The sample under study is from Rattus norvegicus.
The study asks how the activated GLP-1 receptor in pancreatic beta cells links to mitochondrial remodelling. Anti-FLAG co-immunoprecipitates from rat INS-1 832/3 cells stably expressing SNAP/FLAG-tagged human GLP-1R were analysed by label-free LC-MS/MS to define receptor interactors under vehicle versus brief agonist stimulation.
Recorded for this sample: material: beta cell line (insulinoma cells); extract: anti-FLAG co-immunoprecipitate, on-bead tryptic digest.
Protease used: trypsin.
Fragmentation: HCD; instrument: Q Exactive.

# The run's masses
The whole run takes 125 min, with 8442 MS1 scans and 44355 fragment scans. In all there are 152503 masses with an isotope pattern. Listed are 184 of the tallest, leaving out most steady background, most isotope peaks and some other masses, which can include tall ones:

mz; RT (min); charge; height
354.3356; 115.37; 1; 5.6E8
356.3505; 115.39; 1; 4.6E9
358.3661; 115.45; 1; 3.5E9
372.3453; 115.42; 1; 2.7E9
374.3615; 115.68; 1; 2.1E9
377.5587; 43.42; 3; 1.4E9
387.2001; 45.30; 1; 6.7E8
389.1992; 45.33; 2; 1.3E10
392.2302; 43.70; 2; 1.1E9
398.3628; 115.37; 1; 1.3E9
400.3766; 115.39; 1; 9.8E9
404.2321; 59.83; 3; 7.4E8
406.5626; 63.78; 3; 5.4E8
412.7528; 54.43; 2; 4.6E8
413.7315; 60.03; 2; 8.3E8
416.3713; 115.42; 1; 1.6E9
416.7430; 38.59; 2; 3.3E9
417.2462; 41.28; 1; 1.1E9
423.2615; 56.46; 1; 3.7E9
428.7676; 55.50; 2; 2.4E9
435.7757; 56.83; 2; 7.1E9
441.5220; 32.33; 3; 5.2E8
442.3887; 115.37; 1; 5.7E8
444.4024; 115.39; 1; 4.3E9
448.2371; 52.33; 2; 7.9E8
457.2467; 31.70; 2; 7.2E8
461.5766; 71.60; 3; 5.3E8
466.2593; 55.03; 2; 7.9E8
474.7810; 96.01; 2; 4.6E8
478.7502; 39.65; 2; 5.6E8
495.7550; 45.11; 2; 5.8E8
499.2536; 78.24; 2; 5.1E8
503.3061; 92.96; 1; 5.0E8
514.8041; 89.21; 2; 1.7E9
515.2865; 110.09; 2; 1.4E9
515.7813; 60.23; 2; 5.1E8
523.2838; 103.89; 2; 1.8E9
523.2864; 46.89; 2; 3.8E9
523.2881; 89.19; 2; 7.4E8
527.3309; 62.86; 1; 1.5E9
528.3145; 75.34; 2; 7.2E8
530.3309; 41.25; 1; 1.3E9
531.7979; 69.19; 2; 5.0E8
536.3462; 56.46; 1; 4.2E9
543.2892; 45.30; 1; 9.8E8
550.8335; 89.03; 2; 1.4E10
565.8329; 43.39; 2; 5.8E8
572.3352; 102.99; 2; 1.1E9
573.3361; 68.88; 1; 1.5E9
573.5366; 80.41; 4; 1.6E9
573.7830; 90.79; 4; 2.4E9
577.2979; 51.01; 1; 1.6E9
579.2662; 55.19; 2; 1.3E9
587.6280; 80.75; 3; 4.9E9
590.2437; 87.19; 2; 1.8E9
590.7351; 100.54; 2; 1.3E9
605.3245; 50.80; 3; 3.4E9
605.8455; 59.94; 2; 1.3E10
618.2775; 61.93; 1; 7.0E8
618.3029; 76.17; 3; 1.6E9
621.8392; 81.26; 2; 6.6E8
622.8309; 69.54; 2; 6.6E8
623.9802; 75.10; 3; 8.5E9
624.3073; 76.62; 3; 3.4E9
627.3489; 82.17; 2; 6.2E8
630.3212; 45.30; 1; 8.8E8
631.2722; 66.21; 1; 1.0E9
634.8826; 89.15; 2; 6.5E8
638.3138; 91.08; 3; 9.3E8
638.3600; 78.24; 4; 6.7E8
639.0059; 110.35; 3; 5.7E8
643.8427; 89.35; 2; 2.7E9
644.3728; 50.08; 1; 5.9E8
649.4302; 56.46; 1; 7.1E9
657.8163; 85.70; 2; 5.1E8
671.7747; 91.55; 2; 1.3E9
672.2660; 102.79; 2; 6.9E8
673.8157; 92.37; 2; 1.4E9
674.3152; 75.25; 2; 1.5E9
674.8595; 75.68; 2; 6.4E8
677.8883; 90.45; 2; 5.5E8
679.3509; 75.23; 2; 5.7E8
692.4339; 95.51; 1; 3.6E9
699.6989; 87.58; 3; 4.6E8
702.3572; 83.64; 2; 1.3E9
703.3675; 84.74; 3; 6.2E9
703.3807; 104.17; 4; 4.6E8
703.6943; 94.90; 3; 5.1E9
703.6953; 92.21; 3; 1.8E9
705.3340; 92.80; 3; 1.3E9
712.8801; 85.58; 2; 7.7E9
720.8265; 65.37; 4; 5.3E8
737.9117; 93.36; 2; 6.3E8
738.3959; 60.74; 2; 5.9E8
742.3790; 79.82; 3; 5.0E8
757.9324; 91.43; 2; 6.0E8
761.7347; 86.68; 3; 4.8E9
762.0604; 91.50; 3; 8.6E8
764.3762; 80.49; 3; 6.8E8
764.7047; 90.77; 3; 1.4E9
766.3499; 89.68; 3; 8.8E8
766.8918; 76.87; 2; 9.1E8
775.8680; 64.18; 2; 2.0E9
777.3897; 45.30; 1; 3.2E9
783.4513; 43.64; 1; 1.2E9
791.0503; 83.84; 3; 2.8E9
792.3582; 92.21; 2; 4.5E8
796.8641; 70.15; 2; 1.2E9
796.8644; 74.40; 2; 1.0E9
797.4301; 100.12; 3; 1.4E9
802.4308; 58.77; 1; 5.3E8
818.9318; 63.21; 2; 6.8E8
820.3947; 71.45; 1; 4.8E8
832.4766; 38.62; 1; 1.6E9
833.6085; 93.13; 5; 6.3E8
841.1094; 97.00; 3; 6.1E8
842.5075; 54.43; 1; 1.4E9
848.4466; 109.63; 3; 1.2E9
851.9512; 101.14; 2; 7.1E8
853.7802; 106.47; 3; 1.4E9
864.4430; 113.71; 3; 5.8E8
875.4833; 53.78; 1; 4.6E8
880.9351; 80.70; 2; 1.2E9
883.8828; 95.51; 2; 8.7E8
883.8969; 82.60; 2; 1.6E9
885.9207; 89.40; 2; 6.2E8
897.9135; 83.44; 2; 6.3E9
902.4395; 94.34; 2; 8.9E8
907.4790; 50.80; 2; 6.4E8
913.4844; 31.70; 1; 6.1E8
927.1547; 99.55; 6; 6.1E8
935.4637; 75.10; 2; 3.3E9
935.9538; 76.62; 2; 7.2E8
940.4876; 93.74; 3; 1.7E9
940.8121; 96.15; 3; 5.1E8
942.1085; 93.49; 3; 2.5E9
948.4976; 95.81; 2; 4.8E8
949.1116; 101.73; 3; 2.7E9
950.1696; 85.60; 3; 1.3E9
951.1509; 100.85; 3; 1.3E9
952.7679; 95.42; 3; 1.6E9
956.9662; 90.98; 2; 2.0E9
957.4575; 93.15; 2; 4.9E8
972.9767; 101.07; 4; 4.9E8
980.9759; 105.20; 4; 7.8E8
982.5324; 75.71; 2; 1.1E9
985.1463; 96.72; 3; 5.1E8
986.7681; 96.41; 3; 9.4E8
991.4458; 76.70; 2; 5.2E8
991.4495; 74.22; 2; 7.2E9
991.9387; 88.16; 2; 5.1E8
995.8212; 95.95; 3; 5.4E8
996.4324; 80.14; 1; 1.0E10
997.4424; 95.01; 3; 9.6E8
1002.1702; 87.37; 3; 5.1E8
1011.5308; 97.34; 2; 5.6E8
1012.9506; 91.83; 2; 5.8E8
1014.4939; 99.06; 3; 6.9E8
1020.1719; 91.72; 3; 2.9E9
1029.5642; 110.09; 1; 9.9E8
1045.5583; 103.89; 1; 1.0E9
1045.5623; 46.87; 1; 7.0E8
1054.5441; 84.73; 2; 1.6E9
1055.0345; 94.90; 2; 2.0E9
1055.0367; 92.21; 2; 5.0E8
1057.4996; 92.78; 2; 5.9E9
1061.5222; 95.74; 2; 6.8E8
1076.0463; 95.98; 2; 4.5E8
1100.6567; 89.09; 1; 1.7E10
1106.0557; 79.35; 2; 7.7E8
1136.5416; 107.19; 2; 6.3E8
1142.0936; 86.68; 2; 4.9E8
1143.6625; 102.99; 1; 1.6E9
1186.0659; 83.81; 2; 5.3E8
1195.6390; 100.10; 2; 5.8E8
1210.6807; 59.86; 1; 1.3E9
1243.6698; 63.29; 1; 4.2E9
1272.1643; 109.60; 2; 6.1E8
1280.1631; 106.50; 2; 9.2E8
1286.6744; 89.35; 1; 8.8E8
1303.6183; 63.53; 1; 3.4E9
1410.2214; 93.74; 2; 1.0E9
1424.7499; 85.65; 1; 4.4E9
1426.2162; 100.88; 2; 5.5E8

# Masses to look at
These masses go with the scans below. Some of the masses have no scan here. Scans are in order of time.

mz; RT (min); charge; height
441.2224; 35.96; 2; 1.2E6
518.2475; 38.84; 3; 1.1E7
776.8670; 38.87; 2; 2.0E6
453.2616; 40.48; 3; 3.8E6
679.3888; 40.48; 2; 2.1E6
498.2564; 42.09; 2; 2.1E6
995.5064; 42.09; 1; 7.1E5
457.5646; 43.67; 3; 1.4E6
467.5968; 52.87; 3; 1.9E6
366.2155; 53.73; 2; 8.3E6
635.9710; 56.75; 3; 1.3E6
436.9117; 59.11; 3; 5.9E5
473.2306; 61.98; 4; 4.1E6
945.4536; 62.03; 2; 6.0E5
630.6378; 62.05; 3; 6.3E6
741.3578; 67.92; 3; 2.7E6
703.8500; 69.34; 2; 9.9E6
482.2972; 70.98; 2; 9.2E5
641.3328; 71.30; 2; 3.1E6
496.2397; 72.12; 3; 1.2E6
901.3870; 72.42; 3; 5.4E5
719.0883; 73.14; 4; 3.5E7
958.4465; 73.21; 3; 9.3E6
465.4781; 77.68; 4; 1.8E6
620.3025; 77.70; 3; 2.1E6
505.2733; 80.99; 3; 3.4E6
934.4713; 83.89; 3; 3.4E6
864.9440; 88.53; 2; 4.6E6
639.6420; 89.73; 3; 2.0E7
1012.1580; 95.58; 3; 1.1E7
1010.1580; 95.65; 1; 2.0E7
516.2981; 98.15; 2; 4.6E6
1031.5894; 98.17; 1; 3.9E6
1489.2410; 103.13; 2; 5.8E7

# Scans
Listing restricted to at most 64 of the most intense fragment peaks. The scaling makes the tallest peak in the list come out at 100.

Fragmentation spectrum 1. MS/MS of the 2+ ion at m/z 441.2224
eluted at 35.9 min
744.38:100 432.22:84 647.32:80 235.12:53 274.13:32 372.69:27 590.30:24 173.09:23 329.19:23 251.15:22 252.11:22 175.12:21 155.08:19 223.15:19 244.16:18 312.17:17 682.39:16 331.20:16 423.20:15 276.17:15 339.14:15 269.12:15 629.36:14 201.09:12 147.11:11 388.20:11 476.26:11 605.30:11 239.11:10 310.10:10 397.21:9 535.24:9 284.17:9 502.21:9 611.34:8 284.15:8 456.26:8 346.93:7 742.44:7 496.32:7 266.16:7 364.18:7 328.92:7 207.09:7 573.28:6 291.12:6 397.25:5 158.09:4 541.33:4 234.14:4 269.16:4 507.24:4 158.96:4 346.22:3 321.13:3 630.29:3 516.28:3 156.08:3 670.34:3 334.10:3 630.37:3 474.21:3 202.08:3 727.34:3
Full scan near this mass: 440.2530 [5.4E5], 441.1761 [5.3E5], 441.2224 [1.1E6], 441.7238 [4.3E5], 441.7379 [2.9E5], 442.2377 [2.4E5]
Identified fragments:
| m/z | ion |
|---|---|
| 175.12 | y1 |
| 329.19 | y3 |
| 476.26 | y4 |
| 590.30 | y5 |
| 647.32 | y6 |
| 744.38 | y7 |
| 372.69 | y7++ |
| 235.12 | b2 |
| 158.09 | y1-NH3 |
| 312.17 | y3-NH3 |
| 573.28 | y5-NH3 |
| 727.34 | y7-NH3 |
| 364.18 | y7-NH3++ |
| 274.13 | b3-H2O |
| 535.24 | b5-H2O |
| 432.22 | p-H2O++ |
| 155.08 | internal PG |
| 269.12 | internal PGN |
Peptide: HPGNFPGR
Posterior probability: 99%

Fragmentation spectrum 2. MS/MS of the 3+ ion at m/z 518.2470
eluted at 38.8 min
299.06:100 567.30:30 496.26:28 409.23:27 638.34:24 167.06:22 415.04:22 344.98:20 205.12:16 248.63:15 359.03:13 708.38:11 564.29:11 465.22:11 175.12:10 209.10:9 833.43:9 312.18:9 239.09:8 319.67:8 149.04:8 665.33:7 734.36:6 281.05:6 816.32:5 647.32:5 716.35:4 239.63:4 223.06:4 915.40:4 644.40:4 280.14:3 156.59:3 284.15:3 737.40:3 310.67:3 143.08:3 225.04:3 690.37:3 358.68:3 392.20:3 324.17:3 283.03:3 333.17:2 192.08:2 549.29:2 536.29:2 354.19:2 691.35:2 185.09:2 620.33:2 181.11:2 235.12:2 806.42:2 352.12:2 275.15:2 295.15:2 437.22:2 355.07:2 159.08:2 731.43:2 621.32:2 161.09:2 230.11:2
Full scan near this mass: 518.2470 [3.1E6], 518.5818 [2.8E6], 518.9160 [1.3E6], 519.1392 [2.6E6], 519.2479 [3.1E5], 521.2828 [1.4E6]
Identified fragments:
| m/z | ion |
|---|---|
| 175.12 | y1 |
| 312.18 | y2 |
| 156.59 | y2++ |
| 409.23 | y3 |
| 205.12 | y3++ |
| 496.26 | y4 |
| 248.63 | y4++ |
| 567.30 | y5 |
| 284.15 | y5++ |
| 638.34 | y6 |
| 319.67 | y6++ |
| 737.40 | y7 |
| 209.10 | b2 |
| 280.14 | b3 |
| 465.22 | b5 |
| 564.29 | b6 |
| 665.33 | b7 |
| 333.17 | b7++ |
| 816.32 | b8 |
| 915.40 | b9 |
| 295.15 | y2-NH3 |
| 392.20 | y3-NH3 |
| 239.63 | y4-H2O++ |
| 549.29 | y5-H2O |
| 275.15 | y5-H2O++ |
| 620.33 | y6-H2O |
| 310.67 | y6-H2O++ |
| 647.32 | b7-H2O |
| 324.17 | b7-H2O++ |
| 181.11 | a2 |
| 437.22 | a5 |
| 536.29 | a6 |
| 143.08 | internal AA |
| 159.08 | internal AS |
| 185.09 | internal SP |
| 230.11 | internal AAS |
| 235.12 | internal PH |
| 352.12 | internal VTC(+47.98) |
Peptide: AHAGQVTC(+47.98)VAASPHR
Posterior probability: 90%

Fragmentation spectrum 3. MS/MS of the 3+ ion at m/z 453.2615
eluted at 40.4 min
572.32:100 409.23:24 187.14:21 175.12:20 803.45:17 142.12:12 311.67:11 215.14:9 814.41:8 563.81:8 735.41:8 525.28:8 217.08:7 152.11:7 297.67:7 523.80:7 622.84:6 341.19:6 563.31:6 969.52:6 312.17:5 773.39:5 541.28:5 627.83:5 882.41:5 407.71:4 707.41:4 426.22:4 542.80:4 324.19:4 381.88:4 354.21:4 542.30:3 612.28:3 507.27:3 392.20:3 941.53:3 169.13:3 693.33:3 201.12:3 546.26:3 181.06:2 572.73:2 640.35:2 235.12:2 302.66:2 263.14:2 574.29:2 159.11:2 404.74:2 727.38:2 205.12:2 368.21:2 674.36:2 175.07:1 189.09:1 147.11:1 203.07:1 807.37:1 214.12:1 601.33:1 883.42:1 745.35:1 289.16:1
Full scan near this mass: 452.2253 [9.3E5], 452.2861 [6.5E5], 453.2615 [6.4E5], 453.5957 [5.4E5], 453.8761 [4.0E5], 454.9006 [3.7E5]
Identified fragments:
| m/z | ion |
|---|---|
| 175.12 | y1 |
| 312.17 | y2 |
| 409.23 | y3 |
| 205.12 | y3++ |
| 803.45 | y7 |
| 572.32 | y10++ |
| 381.88 | y10+++ |
| 622.84 | y11++ |
| 215.14 | b2 |
| 523.80 | b10++ |
| 392.20 | y3-NH3 |
| 563.31 | y10-H2O++ |
| 563.81 | y10-NH3++ |
| 187.14 | a2 |
| 235.12 | internal PH |
| 341.19 | internal PSR |
| 525.28 | internal PSRPS |
Peptide: LTPSRPSPLPHR
Posterior probability: 99%

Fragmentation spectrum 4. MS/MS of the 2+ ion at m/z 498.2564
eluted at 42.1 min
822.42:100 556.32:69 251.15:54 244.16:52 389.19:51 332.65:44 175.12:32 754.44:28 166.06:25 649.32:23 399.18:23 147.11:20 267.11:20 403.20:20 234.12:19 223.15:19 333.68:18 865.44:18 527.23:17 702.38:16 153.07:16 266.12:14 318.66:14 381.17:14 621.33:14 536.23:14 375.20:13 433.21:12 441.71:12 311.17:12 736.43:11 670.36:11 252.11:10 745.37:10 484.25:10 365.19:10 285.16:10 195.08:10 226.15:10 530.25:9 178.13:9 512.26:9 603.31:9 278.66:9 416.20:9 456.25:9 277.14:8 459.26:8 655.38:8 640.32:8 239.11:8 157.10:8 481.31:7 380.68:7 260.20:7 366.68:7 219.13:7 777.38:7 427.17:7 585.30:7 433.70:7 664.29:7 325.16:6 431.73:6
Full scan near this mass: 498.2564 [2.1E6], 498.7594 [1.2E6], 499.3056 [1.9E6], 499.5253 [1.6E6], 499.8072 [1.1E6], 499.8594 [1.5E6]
Identified fragments:
| m/z | ion |
|---|---|
| 219.13 | y2 |
| 484.25 | y4 |
| 441.71 | y7++ |
| 251.15 | b2 |
| 365.19 | b3 |
| 512.26 | b4 |
| 649.32 | b5 |
| 325.16 | b5++ |
| 777.38 | b6 |
| 389.19 | b6++ |
| 433.21 | y7-NH3++ |
| 380.68 | b6-NH3++ |
| 223.15 | a2 |
| 621.33 | a5 |
| 399.18 | internal HNF |
| 527.23 | internal NFHQ |
| 536.23 | internal HNFH |
Peptide: LHNFHQLS
Posterior probability: 95%

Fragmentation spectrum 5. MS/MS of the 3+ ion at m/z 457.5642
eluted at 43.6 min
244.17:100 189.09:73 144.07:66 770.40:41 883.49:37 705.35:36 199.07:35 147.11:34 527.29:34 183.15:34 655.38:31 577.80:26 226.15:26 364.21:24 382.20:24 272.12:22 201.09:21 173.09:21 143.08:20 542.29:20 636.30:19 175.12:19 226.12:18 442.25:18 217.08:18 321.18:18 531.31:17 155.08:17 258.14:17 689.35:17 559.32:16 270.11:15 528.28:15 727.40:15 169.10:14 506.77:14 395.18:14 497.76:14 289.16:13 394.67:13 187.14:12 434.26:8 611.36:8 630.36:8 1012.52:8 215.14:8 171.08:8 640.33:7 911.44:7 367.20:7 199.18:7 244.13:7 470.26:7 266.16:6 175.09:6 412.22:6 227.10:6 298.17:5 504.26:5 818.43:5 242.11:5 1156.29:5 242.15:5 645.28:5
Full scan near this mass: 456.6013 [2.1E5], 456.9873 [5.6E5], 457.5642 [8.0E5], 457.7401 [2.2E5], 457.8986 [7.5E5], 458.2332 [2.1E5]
Identified fragments:
| m/z | ion |
|---|---|
| 147.11 | y1 |
| 244.17 | y2 |
| 470.26 | y4 |
| 527.29 | y5 |
| 655.38 | y6 |
| 770.40 | y7 |
| 883.49 | y8 |
| 442.25 | y8++ |
| 1012.52 | y9 |
| 506.77 | y9++ |
| 542.29 | y10++ |
| 577.80 | y11++ |
| 217.08 | b2 |
| 226.15 | y2-H2O |
| 497.76 | y9-H2O++ |
| 199.07 | b2-H2O |
| 270.11 | b3-H2O |
| 189.09 | a2 |
| 143.08 | internal AA |
| 155.08 | internal GP |
| 173.09 | internal TA |
| 201.09 | internal AE |
| 227.10 | internal PE |
| 244.13 | internal DK |
| 272.12 | internal AAE |
| 412.22 | internal KGPE |
Peptide: DTAAELDKGPEPK
Posterior probability: 99%

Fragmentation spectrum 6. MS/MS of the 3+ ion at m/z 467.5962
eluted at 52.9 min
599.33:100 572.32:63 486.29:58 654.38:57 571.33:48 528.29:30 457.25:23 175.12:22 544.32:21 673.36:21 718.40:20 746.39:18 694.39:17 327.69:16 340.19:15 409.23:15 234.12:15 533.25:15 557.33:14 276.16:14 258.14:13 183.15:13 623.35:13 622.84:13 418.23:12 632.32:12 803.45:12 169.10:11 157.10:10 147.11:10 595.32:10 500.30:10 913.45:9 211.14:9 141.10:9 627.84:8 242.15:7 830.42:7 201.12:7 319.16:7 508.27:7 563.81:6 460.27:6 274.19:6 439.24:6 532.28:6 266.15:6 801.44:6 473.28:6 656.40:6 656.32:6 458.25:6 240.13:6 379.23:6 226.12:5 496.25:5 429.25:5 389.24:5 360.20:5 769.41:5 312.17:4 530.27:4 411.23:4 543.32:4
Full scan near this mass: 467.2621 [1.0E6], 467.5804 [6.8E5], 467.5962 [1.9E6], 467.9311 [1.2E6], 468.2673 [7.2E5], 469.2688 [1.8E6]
Against scan 3, the neutral mass is about 43.00 Da heavier. The peaks in common include scan 3's y1, y2, y3, y7, y10++ and y11++. Moved by the same mass: that scan's b2 to 258.14.
Identified fragments:
| m/z | ion |
|---|---|
| 175.12 | y1 |
| 312.17 | y2 |
| 409.23 | y3 |
| 803.45 | y7 |
| 572.32 | y10++ |
| 622.84 | y11++ |
| 157.10 | b1 |
| 258.14 | b2 |
| 563.81 | y10-NH3++ |
| 240.13 | b2-H2O |
| 623.35 | y11++ 13C |
Peptide: (+43.01)-LTPSRPSPLPHR
Posterior probability: 80%

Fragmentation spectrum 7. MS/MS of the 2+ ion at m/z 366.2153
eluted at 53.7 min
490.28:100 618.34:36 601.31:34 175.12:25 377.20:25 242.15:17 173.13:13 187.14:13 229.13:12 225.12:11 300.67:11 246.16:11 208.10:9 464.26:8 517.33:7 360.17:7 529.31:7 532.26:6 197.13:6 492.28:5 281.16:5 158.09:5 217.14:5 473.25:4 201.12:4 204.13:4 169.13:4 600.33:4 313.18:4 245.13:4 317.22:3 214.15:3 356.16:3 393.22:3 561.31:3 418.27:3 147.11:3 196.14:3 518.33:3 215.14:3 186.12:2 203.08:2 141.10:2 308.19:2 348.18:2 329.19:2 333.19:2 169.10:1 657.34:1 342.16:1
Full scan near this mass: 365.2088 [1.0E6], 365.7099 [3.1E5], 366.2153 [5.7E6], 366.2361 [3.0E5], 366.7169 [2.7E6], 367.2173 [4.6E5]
Identified fragments:
| m/z | ion |
|---|---|
| 175.12 | y1 |
| 246.16 | y2 |
| 377.20 | y3 |
| 490.28 | y4 |
| 561.31 | y5 |
| 281.16 | y5++ |
| 242.15 | b3 |
| 158.09 | y1-NH3 |
| 229.13 | y2-NH3 |
| 360.17 | y3-NH3 |
| 473.25 | y4-NH3 |
| 329.19 | y6-NH3++ |
| 214.15 | a3 |
| 203.08 | internal MA |
| 217.14 | internal IM-CO |
| 245.13 | internal IM |
Peptide: GIAIMAR
Posterior probability: 50%
Could also be: IGAIMAR (prob. 45%)
The peaks leave doubt about the order of one residue pair.

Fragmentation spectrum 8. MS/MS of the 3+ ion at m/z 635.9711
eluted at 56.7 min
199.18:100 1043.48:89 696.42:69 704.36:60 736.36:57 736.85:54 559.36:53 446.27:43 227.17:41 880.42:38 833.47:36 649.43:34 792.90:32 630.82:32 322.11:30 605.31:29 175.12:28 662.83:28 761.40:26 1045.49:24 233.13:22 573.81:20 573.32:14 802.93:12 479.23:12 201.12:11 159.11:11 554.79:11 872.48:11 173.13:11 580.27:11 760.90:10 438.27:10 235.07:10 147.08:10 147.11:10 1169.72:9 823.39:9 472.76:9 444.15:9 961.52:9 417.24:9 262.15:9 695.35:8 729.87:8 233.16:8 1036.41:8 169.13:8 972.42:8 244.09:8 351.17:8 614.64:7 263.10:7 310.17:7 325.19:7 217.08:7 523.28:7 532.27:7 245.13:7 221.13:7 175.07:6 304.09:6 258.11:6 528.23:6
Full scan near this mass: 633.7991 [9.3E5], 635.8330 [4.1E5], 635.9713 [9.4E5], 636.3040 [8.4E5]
Identified fragments:
| m/z | ion |
|---|---|
| 175.12 | y1 |
| 262.15 | y2 |
| 446.27 | y4 |
| 559.36 | y5 |
| 696.42 | y6 |
| 833.47 | y7 |
| 417.24 | y7++ |
| 554.79 | y9++ |
| 605.31 | y10++ |
| 662.83 | y11++ |
| 736.36 | y12++ |
| 792.90 | y13++ |
| 175.07 | b2 |
| 322.11 | b3 |
| 245.13 | y2-NH3 |
| 472.76 | y8-NH3++ |
| 704.36 | y12-CH4SO++ |
| 760.90 | y13-CH4SO++ |
| 258.11 | b3-CH4SO |
| 304.09 | b3-H2O |
| 147.08 | a2 |
| 614.64 | p-CH4SO+++ |
Peptide: SSM(+15.99)LFDTM(+15.99)QHHLALSR
Posterior probability: 99%

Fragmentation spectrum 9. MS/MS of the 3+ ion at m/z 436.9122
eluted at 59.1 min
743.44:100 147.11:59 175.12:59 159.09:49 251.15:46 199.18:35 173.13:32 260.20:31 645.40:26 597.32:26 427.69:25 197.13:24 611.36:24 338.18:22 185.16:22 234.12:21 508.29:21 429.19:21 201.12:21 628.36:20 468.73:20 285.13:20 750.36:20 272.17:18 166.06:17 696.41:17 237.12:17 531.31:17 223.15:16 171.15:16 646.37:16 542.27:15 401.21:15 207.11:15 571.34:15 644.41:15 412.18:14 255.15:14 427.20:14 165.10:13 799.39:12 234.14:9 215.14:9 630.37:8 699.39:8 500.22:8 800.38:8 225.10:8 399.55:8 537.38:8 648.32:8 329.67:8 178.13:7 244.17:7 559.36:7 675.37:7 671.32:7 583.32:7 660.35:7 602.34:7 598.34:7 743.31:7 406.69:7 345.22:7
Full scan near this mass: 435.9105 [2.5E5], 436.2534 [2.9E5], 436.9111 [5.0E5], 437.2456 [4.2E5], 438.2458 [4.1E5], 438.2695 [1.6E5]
Identified fragments:
| m/z | ion |
|---|---|
| 147.11 | y1 |
| 260.20 | y2 |
| 559.36 | y4 |
| 251.15 | b2 |
| 338.18 | b3 |
| 750.36 | b6 |
| 468.73 | b7++ |
| 234.12 | b4-H2O++ |
| 223.15 | a2 |
| 159.09 | imm. W |
Peptide: LHSFQHWLIK
Posterior probability: 99%

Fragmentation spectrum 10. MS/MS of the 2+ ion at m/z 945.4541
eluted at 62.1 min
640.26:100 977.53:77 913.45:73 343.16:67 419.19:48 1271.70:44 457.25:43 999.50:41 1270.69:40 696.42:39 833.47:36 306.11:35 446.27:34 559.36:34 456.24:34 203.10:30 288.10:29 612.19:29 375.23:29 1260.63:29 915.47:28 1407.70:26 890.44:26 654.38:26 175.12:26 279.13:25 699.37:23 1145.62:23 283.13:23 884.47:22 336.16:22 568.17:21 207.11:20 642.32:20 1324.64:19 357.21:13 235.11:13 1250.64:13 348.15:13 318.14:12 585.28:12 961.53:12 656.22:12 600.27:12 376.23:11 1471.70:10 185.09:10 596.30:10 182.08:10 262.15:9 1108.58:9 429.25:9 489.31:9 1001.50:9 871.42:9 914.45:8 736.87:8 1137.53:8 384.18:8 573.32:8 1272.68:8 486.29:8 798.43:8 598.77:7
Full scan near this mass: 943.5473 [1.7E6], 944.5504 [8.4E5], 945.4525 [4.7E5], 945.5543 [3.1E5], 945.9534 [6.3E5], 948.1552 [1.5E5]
Against scan 8, the neutral mass is about 16.00 Da lighter. Recurring here: scan 8's y1, y2, y4, y5, y6 and y7. Shifted by that mass: scan 8's b3 to 306.11.
Identified fragments:
| m/z | ion |
|---|---|
| 175.12 | y1 |
| 262.15 | y2 |
| 375.23 | y3 |
| 446.27 | y4 |
| 559.36 | y5 |
| 696.42 | y6 |
| 833.47 | y7 |
| 961.53 | y8 |
| 1108.58 | y9 |
| 1324.64 | y11 |
| 1471.70 | y12 |
| 306.11 | b3 |
| 419.19 | b4 |
| 429.25 | y4-NH3 |
| 1145.62 | y10-CH4SO |
| 596.30 | y10-H2O++ |
| 1407.70 | y12-CH4SO |
| 288.10 | b3-H2O |
| 913.45 | p-CH4SO++ |
Peptide: SSMLFDTM(+15.99)QHHLALSR
Posterior probability: 99%

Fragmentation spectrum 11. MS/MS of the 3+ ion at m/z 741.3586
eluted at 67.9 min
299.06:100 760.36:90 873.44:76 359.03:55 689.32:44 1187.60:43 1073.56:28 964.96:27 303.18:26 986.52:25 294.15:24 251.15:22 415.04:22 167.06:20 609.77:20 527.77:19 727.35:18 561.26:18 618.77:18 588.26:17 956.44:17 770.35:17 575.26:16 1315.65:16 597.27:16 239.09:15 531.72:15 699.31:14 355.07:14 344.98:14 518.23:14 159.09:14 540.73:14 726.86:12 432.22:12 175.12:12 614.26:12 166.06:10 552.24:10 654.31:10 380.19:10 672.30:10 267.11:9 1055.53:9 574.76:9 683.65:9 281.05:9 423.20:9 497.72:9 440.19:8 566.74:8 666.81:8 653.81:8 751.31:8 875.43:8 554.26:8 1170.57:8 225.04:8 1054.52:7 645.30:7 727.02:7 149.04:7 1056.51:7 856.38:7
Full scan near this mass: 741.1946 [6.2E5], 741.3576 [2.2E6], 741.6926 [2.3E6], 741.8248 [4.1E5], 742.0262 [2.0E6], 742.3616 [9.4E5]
Identified fragments:
| m/z | ion |
|---|---|
| 175.12 | y1 |
| 303.18 | y2 |
| 432.22 | y3 |
| 561.26 | y4 |
| 689.32 | y5 |
| 760.36 | y6 |
| 873.44 | y7 |
| 986.52 | y8 |
| 1073.56 | y9 |
| 1187.60 | y10 |
| 1315.65 | y11 |
| 726.86 | y12++ |
| 964.96 | y16++ |
| 294.15 | b2 |
| 423.20 | b3 |
| 552.24 | b4 |
| 699.31 | b5 |
| 770.35 | b6 |
| 518.23 | b8++ |
| 575.26 | b9++ |
| 618.77 | b10++ |
| 672.30 | y5-NH3 |
| 1170.57 | y10-NH3 |
| 956.44 | y16-NH3++ |
| 566.74 | b9-NH3++ |
| 609.77 | b10-H2O++ |
| 666.81 | b11-NH3++ |
| 267.11 | internal HE |
Peptide: (+43.01)-IHEEFAHQNSLLAQEEQR
Posterior probability: 85%

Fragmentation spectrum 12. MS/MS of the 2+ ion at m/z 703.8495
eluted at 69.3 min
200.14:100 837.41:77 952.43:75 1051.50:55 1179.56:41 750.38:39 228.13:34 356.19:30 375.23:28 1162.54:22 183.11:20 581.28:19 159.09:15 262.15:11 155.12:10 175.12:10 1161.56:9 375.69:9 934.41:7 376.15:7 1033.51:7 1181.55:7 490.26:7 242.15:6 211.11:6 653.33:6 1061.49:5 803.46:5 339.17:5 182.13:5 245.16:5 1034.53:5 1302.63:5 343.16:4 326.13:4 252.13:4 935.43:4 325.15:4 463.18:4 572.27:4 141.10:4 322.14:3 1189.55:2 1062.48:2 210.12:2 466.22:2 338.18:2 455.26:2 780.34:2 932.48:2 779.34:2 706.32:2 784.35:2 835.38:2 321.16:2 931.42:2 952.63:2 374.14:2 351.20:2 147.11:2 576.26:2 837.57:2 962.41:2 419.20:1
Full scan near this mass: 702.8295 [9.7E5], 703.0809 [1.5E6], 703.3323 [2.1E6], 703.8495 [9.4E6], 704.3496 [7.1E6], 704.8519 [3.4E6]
Identified fragments:
| m/z | ion |
|---|---|
| 175.12 | y1 |
| 262.15 | y2 |
| 375.23 | y3 |
| 490.26 | y4 |
| 653.33 | y5 |
| 750.38 | y6 |
| 375.69 | y6++ |
| 837.41 | y7 |
| 419.20 | y7++ |
| 952.43 | y8 |
| 1051.50 | y9 |
| 1179.56 | y10 |
| 228.13 | b2 |
| 356.19 | b3 |
| 455.26 | b4 |
| 1162.54 | y10-NH3 |
| 581.28 | y10-H2O++ |
| 210.12 | b2-H2O |
| 211.11 | b2-NH3 |
| 338.18 | b3-H2O |
| 339.17 | b3-NH3 |
| 200.14 | a2 |
| 242.15 | internal IQ |
| 343.16 | internal QVD |
| 376.15 | internal PYD |
| 463.18 | internal DSPY |
Peptide: NIQVDSPYDISR
Posterior probability: 99%

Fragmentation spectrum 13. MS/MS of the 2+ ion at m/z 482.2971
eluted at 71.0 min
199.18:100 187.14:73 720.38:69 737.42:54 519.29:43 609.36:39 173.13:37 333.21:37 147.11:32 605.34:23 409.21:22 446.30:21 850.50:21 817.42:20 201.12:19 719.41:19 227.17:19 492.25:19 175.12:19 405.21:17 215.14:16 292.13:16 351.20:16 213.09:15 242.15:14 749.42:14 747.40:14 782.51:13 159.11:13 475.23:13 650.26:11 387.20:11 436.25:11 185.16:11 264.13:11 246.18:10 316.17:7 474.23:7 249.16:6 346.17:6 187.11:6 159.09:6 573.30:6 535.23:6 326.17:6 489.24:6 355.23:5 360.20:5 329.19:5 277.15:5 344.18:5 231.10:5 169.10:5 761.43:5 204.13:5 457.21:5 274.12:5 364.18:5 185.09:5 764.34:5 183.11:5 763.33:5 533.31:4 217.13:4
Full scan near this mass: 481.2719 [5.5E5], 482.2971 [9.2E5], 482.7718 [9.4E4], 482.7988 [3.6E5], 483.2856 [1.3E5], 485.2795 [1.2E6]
Identified fragments:
| m/z | ion |
|---|---|
| 147.11 | y1 |
| 246.18 | y2 |
| 333.21 | y3 |
| 446.30 | y4 |
| 609.36 | y5 |
| 737.42 | y6 |
| 850.50 | y7 |
| 227.17 | b2 |
| 355.23 | b3 |
| 215.14 | y4-NH3++ |
| 719.41 | y6-H2O |
| 360.20 | y6-H2O++ |
| 199.18 | a2 |
| 346.17 | internal YLS-H2O |
| 364.18 | internal YLS |
| 405.21 | internal LQY |
Peptide: LLQYLSVK
Posterior probability: 99%

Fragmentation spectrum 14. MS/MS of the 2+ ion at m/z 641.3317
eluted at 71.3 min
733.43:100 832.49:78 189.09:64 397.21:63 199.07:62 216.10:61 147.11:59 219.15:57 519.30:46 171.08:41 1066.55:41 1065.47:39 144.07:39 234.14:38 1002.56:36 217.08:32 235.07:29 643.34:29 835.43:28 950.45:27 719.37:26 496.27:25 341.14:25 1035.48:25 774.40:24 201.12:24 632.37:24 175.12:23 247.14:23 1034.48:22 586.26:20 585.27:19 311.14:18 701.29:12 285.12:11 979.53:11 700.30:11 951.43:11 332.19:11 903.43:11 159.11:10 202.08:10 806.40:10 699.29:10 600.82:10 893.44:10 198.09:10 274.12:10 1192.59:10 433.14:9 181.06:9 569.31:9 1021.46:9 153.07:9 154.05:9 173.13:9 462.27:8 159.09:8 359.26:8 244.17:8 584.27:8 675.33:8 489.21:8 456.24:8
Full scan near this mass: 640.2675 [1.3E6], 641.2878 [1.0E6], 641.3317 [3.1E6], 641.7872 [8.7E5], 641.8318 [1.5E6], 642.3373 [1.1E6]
Identified fragments:
| m/z | ion |
|---|---|
| 147.11 | y1 |
| 359.26 | y3 |
| 462.27 | y4 |
| 519.30 | y5 |
| 632.37 | y6 |
| 733.43 | y7 |
| 832.49 | y8 |
| 979.53 | y9 |
| 216.10 | b2 |
| 1002.56 | y10-CH4SO |
| 198.09 | b2-H2O |
| 199.07 | b2-NH3 |
| 285.12 | b3-H2O |
| 433.14 | b4-NH3 |
| 274.12 | internal LGC |
Peptide: TNSM(+15.99)VTLGCLVK
Posterior probability: 99%

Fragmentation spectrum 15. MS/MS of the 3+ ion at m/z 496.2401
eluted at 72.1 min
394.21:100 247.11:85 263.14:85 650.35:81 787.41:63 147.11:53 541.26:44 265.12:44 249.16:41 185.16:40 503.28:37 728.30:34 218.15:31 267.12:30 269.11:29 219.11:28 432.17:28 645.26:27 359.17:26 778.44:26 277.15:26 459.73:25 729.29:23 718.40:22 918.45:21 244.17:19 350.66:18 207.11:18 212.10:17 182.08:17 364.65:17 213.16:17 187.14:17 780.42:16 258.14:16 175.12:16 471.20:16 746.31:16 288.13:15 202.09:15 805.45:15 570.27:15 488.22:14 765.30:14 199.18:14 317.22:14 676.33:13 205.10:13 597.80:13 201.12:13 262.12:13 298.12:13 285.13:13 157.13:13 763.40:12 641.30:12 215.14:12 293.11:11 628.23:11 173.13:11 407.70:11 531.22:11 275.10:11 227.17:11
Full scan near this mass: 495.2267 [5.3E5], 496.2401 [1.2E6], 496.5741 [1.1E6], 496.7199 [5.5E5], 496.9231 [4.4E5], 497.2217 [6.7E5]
Identified fragments:
| m/z | ion |
|---|---|
| 147.11 | y1 |
| 218.15 | y2 |
| 317.22 | y3 |
| 503.28 | y5 |
| 650.35 | y6 |
| 787.41 | y7 |
| 394.21 | y7++ |
| 918.45 | y8 |
| 459.73 | y8++ |
| 541.26 | y9++ |
| 597.80 | y10++ |
| 293.11 | b2 |
| 201.12 | y2-NH3 |
| 275.10 | b2-H2O |
| 265.12 | a2 |
| 432.17 | internal YMH |
| 471.20 | internal HFGE |
Peptide: EYIYMHFGEVAK
Posterior probability: 99%

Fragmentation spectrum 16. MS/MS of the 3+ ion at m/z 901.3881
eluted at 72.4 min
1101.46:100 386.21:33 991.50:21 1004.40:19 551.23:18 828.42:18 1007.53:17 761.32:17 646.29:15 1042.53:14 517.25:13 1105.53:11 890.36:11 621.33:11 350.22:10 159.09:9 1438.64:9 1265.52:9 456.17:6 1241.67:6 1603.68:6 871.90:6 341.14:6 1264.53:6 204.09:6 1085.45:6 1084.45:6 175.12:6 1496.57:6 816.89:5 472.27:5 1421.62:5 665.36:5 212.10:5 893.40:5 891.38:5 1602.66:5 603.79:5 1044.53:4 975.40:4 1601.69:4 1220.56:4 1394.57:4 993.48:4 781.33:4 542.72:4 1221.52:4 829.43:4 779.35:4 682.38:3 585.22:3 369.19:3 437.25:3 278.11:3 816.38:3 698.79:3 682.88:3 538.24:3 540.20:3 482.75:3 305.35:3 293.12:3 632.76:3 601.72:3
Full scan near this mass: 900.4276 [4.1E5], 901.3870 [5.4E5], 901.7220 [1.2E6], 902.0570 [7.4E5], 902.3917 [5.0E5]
Identified fragments:
| m/z | ion |
|---|---|
| 175.12 | y1 |
| 386.21 | y3 |
| 517.25 | y4 |
| 646.29 | y5 |
| 761.32 | y6 |
| 890.36 | y7 |
| 1004.40 | y8 |
| 1101.46 | y9 |
| 551.23 | y9++ |
| 1264.53 | y10 |
| 632.76 | y10++ |
| 1496.57 | y12 |
| 350.22 | b3 |
| 437.25 | b4 |
| 665.36 | b6 |
| 828.42 | b7 |
| 991.50 | b8 |
| 1105.53 | b9 |
| 603.79 | b10++ |
| 1438.64 | b12 |
| 1601.69 | b13 |
| 369.19 | y3-NH3 |
| 1084.45 | y9-NH3 |
| 542.72 | y9-NH3++ |
| 1421.62 | b12-NH3 |
| 212.10 | internal PN |
| 278.11 | internal YN |
| 293.12 | internal EY |
| 341.14 | internal PNE |
| 456.17 | internal PNED |
| 585.22 | internal PNEDE |
| 1085.45 | y9-NH3 13C |
| 1265.52 | y10 13C |
Peptide: IVHSLDYYNTCEYPNEDEMPNR
Posterior probability: 99%

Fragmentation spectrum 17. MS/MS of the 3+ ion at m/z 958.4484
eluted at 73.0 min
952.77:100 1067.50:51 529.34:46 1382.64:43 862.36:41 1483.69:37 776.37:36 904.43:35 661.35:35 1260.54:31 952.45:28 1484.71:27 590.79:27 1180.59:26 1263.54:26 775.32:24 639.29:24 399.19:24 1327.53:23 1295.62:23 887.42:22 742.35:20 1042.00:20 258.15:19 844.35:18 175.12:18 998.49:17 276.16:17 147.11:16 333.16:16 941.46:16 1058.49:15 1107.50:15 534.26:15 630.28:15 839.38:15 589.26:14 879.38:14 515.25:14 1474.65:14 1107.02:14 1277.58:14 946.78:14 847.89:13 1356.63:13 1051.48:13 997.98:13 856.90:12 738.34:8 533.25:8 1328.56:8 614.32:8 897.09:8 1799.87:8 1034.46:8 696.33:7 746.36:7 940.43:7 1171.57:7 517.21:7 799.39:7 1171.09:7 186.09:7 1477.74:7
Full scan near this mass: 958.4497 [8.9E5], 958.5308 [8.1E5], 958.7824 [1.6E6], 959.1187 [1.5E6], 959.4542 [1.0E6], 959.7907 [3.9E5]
Identified fragments:
| m/z | ion |
|---|---|
| 147.11 | y1 |
| 276.16 | y2 |
| 533.25 | y4 |
| 661.35 | y5 |
| 776.37 | y6 |
| 904.43 | y7 |
| 1067.50 | y8 |
| 534.26 | y8++ |
| 1180.59 | y9 |
| 590.79 | y9++ |
| 1295.62 | y10 |
| 1382.64 | y11 |
| 1483.69 | y12 |
| 742.35 | y12++ |
| 997.98 | y17++ |
| 186.09 | b2 |
| 333.16 | b3 |
| 879.38 | b8 |
| 1277.58 | b12 |
| 639.29 | b12++ |
| 746.36 | b14++ |
| 258.15 | y2-H2O |
| 515.25 | y4-H2O |
| 887.42 | y7-NH3 |
| 847.89 | y14-NH3++ |
| 940.43 | y16-H2O++ |
| 517.21 | b5-H2O |
| 775.32 | b7-NH3 |
| 862.36 | b8-NH3 |
| 1058.49 | b10-NH3 |
| 1260.54 | b12-NH3 |
| 630.28 | b12-H2O++ |
| 1474.65 | b14-NH3 |
| 952.45 | p-H2O+++ |
| 952.77 | p-NH3+++ |
| 399.19 | internal PVSD |
| 998.49 | y17++ 13C |
Peptide: QGFSDKESPVSDLTSDLYQDKQEEK
Posterior probability: 99%

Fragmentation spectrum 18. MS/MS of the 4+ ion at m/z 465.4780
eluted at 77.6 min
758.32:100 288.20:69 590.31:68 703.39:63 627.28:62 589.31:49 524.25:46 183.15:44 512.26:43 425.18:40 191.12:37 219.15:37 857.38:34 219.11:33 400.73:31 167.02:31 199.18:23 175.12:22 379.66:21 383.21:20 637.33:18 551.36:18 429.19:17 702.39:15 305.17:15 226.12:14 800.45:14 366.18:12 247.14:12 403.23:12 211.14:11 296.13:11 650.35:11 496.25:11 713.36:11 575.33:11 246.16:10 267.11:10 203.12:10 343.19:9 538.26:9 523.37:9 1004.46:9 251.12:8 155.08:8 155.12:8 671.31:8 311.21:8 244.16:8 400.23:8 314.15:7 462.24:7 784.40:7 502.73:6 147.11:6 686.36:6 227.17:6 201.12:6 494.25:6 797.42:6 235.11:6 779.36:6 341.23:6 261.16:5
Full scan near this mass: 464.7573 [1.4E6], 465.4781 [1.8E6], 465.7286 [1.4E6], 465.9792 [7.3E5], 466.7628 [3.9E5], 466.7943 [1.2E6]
Identified fragments:
| m/z | ion |
|---|---|
| 175.12 | y1 |
| 246.16 | y2 |
| 383.21 | y3 |
| 512.26 | y4 |
| 627.28 | y5 |
| 314.15 | y5++ |
| 758.32 | y6 |
| 379.66 | y6++ |
| 857.38 | y7 |
| 429.19 | y7++ |
| 1004.46 | y8 |
| 502.73 | y8++ |
| 296.13 | b3 |
| 425.18 | b4 |
| 524.25 | b5 |
| 637.33 | b6 |
| 784.40 | b7 |
| 494.25 | y4-H2O |
| 496.25 | a5 |
| 366.18 | internal FAF |
Peptide: GTHEVIFAFVMDEHAR
Posterior probability: 99%

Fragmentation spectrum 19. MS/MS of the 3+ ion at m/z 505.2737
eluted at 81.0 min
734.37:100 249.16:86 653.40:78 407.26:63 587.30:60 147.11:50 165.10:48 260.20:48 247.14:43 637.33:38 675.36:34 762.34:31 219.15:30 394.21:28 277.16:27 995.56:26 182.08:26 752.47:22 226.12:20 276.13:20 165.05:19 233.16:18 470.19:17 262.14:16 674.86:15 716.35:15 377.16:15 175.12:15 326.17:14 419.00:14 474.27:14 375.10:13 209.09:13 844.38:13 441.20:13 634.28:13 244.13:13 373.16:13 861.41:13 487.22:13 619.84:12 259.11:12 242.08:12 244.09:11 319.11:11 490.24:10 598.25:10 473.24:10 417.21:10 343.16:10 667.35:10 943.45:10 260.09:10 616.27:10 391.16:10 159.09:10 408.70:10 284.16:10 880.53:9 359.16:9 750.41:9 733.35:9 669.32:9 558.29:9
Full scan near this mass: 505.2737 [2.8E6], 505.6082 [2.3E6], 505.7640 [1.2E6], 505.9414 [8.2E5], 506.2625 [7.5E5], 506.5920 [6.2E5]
Identified fragments:
| m/z | ion |
|---|---|
| 147.11 | y1 |
| 260.20 | y2 |
| 407.26 | y3 |
| 653.40 | y5 |
| 752.47 | y6 |
| 880.53 | y7 |
| 995.56 | y8 |
| 619.84 | y10++ |
| 276.13 | b2 |
| 391.16 | b3 |
| 634.28 | b5 |
| 762.34 | b6 |
| 861.41 | b7 |
| 674.86 | y11-H2O++ |
| 675.36 | y11-NH3++ |
| 259.11 | b2-NH3 |
| 616.27 | b5-H2O |
| 373.16 | b6-NH3++ |
| 844.38 | b7-NH3 |
| 343.16 | internal DQV |
| 359.16 | internal DKD |
| 394.21 | internal FVF |
| 474.27 | internal QVFV |
| 487.22 | internal QDKD |
Peptide: FQDKDQVFVFLK
Posterior probability: 99%

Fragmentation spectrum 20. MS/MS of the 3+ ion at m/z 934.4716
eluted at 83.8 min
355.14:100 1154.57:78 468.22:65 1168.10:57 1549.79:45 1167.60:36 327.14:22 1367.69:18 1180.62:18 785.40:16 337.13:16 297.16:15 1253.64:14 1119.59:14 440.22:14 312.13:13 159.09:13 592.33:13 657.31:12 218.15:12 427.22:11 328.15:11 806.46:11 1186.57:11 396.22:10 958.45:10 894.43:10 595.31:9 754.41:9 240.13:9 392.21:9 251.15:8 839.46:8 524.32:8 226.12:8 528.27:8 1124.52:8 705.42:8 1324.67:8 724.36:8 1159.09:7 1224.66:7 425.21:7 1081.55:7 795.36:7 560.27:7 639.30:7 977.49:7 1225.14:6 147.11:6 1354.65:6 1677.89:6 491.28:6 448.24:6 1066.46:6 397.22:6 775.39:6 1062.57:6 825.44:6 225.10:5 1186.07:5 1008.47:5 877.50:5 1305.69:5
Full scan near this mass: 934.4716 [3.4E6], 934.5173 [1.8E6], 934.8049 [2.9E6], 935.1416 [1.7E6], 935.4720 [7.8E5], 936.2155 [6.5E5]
Identified fragments:
| m/z | ion |
|---|---|
| 147.11 | y1 |
| 218.15 | y2 |
| 448.24 | y4 |
| 595.31 | y5 |
| 724.36 | y6 |
| 958.45 | y8 |
| 1154.57 | y10 |
| 1253.64 | y11 |
| 1324.67 | y12 |
| 1549.79 | y14 |
| 775.39 | y14++ |
| 1677.89 | y15 |
| 1167.60 | y21++ |
| 355.14 | b3 |
| 468.22 | b4 |
| 795.36 | b7 |
| 894.43 | b8 |
| 1124.52 | b10 |
| 1159.09 | y21-NH3++ |
| 337.13 | b3-H2O |
| 327.14 | a3 |
| 440.22 | a4 |
| 225.10 | internal SH |
| 226.12 | internal PQ |
| 251.15 | internal HL |
| 297.16 | internal PQA |
| 328.15 | internal PTE |
| 396.22 | internal PQAV |
| 427.22 | internal PTEV |
| 560.27 | internal PVSFE |
| 657.31 | internal PTEVTE |
| 1168.10 | y21++ 13C |
Peptide: (+43.01)-SSHLPTEVTEKPQAVPVSFEFTEAK
Posterior probability: 80%

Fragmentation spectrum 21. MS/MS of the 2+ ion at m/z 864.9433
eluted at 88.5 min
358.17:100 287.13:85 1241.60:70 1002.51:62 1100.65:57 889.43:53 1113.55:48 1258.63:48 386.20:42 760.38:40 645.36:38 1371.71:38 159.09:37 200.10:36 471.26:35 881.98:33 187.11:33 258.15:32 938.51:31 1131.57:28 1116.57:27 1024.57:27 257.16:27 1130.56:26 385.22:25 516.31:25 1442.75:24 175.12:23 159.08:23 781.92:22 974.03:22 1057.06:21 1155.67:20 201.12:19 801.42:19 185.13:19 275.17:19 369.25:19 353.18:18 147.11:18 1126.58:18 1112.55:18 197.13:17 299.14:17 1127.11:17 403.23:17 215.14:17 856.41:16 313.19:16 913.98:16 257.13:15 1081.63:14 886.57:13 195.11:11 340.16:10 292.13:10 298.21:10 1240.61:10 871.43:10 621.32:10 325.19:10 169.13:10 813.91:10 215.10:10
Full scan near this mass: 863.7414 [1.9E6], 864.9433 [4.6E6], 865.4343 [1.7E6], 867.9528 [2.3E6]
Identified fragments:
| m/z | ion |
|---|---|
| 147.11 | y1 |
| 275.17 | y2 |
| 403.23 | y3 |
| 516.31 | y4 |
| 645.36 | y5 |
| 760.38 | y6 |
| 889.43 | y7 |
| 1002.51 | y8 |
| 1130.56 | y9 |
| 1258.63 | y10 |
| 1371.71 | y11 |
| 1442.75 | y12 |
| 159.08 | b2 |
| 287.13 | b3 |
| 358.17 | b4 |
| 471.26 | b5 |
| 257.16 | y2-H2O |
| 258.15 | y2-NH3 |
| 385.22 | y3-H2O |
| 386.20 | y3-NH3 |
| 1112.55 | y9-H2O |
| 1113.55 | y9-NH3 |
| 1240.61 | y10-H2O |
| 1241.60 | y10-NH3 |
| 340.16 | b4-H2O |
| 185.13 | internal AL |
| 200.10 | internal AQ |
| 257.13 | internal QQ |
| 313.19 | internal QAL |
| 1131.57 | y9 13C |
Peptide: SAQALQQLEDELQQK
Posterior probability: 99%

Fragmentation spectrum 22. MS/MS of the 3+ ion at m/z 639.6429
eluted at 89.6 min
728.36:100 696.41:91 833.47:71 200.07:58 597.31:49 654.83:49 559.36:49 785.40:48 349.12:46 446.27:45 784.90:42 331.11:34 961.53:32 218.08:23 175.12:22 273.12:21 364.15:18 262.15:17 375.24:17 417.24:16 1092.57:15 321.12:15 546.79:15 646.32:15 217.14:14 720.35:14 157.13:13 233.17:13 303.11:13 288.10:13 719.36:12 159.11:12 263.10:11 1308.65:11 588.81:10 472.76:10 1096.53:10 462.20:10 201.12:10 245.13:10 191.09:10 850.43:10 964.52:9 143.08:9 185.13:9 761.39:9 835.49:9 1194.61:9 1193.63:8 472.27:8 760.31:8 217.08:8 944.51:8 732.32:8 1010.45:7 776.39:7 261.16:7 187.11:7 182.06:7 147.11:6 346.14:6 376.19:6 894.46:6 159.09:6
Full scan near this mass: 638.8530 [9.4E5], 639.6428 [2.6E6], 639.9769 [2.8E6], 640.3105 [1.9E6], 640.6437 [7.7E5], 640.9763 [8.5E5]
Compared with scan 8, the neutral mass is about 11.02 Da heavier. Shared peaks include that scan's y1, y2, y4, y5, y6, y7 and y7++.
Identified fragments:
| m/z | ion |
|---|---|
| 175.12 | y1 |
| 262.15 | y2 |
| 375.24 | y3 |
| 446.27 | y4 |
| 559.36 | y5 |
| 696.41 | y6 |
| 833.47 | y7 |
| 417.24 | y7++ |
| 961.53 | y8 |
| 1092.57 | y9 |
| 546.79 | y9++ |
| 597.31 | y10++ |
| 1308.65 | y11 |
| 654.83 | y11++ |
| 728.36 | y12++ |
| 784.90 | y13++ |
| 850.43 | y14++ |
| 218.08 | b2 |
| 349.12 | b3 |
| 462.20 | b4 |
| 944.51 | y8-NH3 |
| 472.27 | y8-H2O++ |
| 472.76 | y8-NH3++ |
| 646.32 | y11-NH3++ |
| 719.36 | y12-H2O++ |
| 776.39 | y13-NH3++ |
| 200.07 | b2-H2O |
| 331.11 | b3-H2O |
| 321.12 | a3 |
| 157.13 | internal LA-CO |
| 185.13 | internal LA |
| 201.12 | internal LS |
| 217.08 | internal DT |
| 217.14 | internal ML-CO |
| 233.17 | internal LF-CO |
| 245.13 | internal ML |
| 261.16 | internal LF |
| 263.10 | internal FD |
| 346.14 | internal FDT-H2O |
| 364.15 | internal FDT |
| 376.19 | internal LFD |
| 785.40 | y13++ 13C |
Peptide: (+43.01)-SSMLFDTMQHHLALSR
Posterior probability: 90%

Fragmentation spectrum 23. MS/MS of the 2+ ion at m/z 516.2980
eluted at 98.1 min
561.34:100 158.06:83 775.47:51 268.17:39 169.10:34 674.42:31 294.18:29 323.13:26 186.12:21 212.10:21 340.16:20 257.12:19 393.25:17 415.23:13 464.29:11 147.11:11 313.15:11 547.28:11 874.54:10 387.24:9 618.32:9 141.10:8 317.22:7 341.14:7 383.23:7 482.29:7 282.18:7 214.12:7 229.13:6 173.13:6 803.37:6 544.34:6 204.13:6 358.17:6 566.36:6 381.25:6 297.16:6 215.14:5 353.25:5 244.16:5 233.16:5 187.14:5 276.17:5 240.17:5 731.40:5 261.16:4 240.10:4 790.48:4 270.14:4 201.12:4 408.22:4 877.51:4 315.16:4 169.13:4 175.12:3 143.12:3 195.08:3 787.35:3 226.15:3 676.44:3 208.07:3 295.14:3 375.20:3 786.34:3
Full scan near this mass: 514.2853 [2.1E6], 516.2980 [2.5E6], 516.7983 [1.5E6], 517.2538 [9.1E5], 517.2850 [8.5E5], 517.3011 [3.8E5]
Identified fragments:
| m/z | ion |
|---|---|
| 147.11 | y1 |
| 294.18 | y2 |
| 393.25 | y3 |
| 464.29 | y4 |
| 561.34 | y5 |
| 674.42 | y6 |
| 775.47 | y7 |
| 874.54 | y8 |
| 158.06 | b1 |
| 257.12 | b2 |
| 358.17 | b3 |
| 276.17 | y2-H2O |
| 240.10 | b2-NH3 |
| 340.16 | b3-H2O |
| 341.14 | b3-NH3 |
| 229.13 | a2 |
| 141.10 | internal PA-CO |
| 169.10 | internal PA |
| 173.13 | internal VT-CO |
| 187.14 | internal TL-CO |
| 201.12 | internal VT |
| 215.14 | internal TL |
| 268.17 | internal PAV |
| 282.18 | internal LPA |
| 381.25 | internal LPAV |
| 415.23 | internal PAVF |
Peptide: (+43.01)-NVTLPAVFK
Posterior probability: 85%

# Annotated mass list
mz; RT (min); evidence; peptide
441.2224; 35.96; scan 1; HPGNFPGR
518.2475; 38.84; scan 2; AHAGQVTC(+47.98)VAASPHR
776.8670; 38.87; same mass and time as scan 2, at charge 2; AHAGQVTC(+47.98)VAASPHR
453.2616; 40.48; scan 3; LTPSRPSPLPHR
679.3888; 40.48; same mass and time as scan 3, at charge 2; LTPSRPSPLPHR
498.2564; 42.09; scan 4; LHNFHQLS
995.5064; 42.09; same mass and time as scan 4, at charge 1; LHNFHQLS
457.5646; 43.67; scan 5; DTAAELDKGPEPK
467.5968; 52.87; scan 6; (+43.01)-LTPSRPSPLPHR (uncertain)
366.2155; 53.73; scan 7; GIAIMAR (uncertain)
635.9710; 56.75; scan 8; SSM(+15.99)LFDTM(+15.99)QHHLALSR
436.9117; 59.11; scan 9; LHSFQHWLIK
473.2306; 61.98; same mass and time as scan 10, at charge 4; SSMLFDTM(+15.99)QHHLALSR
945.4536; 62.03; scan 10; SSMLFDTM(+15.99)QHHLALSR
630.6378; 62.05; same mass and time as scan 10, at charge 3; SSMLFDTM(+15.99)QHHLALSR
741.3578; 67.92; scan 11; (+43.01)-IHEEFAHQNSLLAQEEQR
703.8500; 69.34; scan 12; NIQVDSPYDISR
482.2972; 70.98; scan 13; LLQYLSVK
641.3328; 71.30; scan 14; TNSM(+15.99)VTLGCLVK
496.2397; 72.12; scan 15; EYIYMHFGEVAK
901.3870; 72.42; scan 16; IVHSLDYYNTCEYPNEDEMPNR
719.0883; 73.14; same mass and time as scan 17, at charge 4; QGFSDKESPVSDLTSDLYQDKQEEK
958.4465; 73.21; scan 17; QGFSDKESPVSDLTSDLYQDKQEEK
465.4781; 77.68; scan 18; GTHEVIFAFVMDEHAR
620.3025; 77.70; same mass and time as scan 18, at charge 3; GTHEVIFAFVMDEHAR
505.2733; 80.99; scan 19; FQDKDQVFVFLK
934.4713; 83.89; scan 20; (+43.01)-SSHLPTEVTEKPQAVPVSFEFTEAK (uncertain)
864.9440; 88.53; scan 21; SAQALQQLEDELQQK
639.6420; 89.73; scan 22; (+43.01)-SSMLFDTMQHHLALSR
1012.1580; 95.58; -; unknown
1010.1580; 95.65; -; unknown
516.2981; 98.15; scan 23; (+43.01)-NVTLPAVFK
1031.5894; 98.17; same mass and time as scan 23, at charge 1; (+43.01)-NVTLPAVFK
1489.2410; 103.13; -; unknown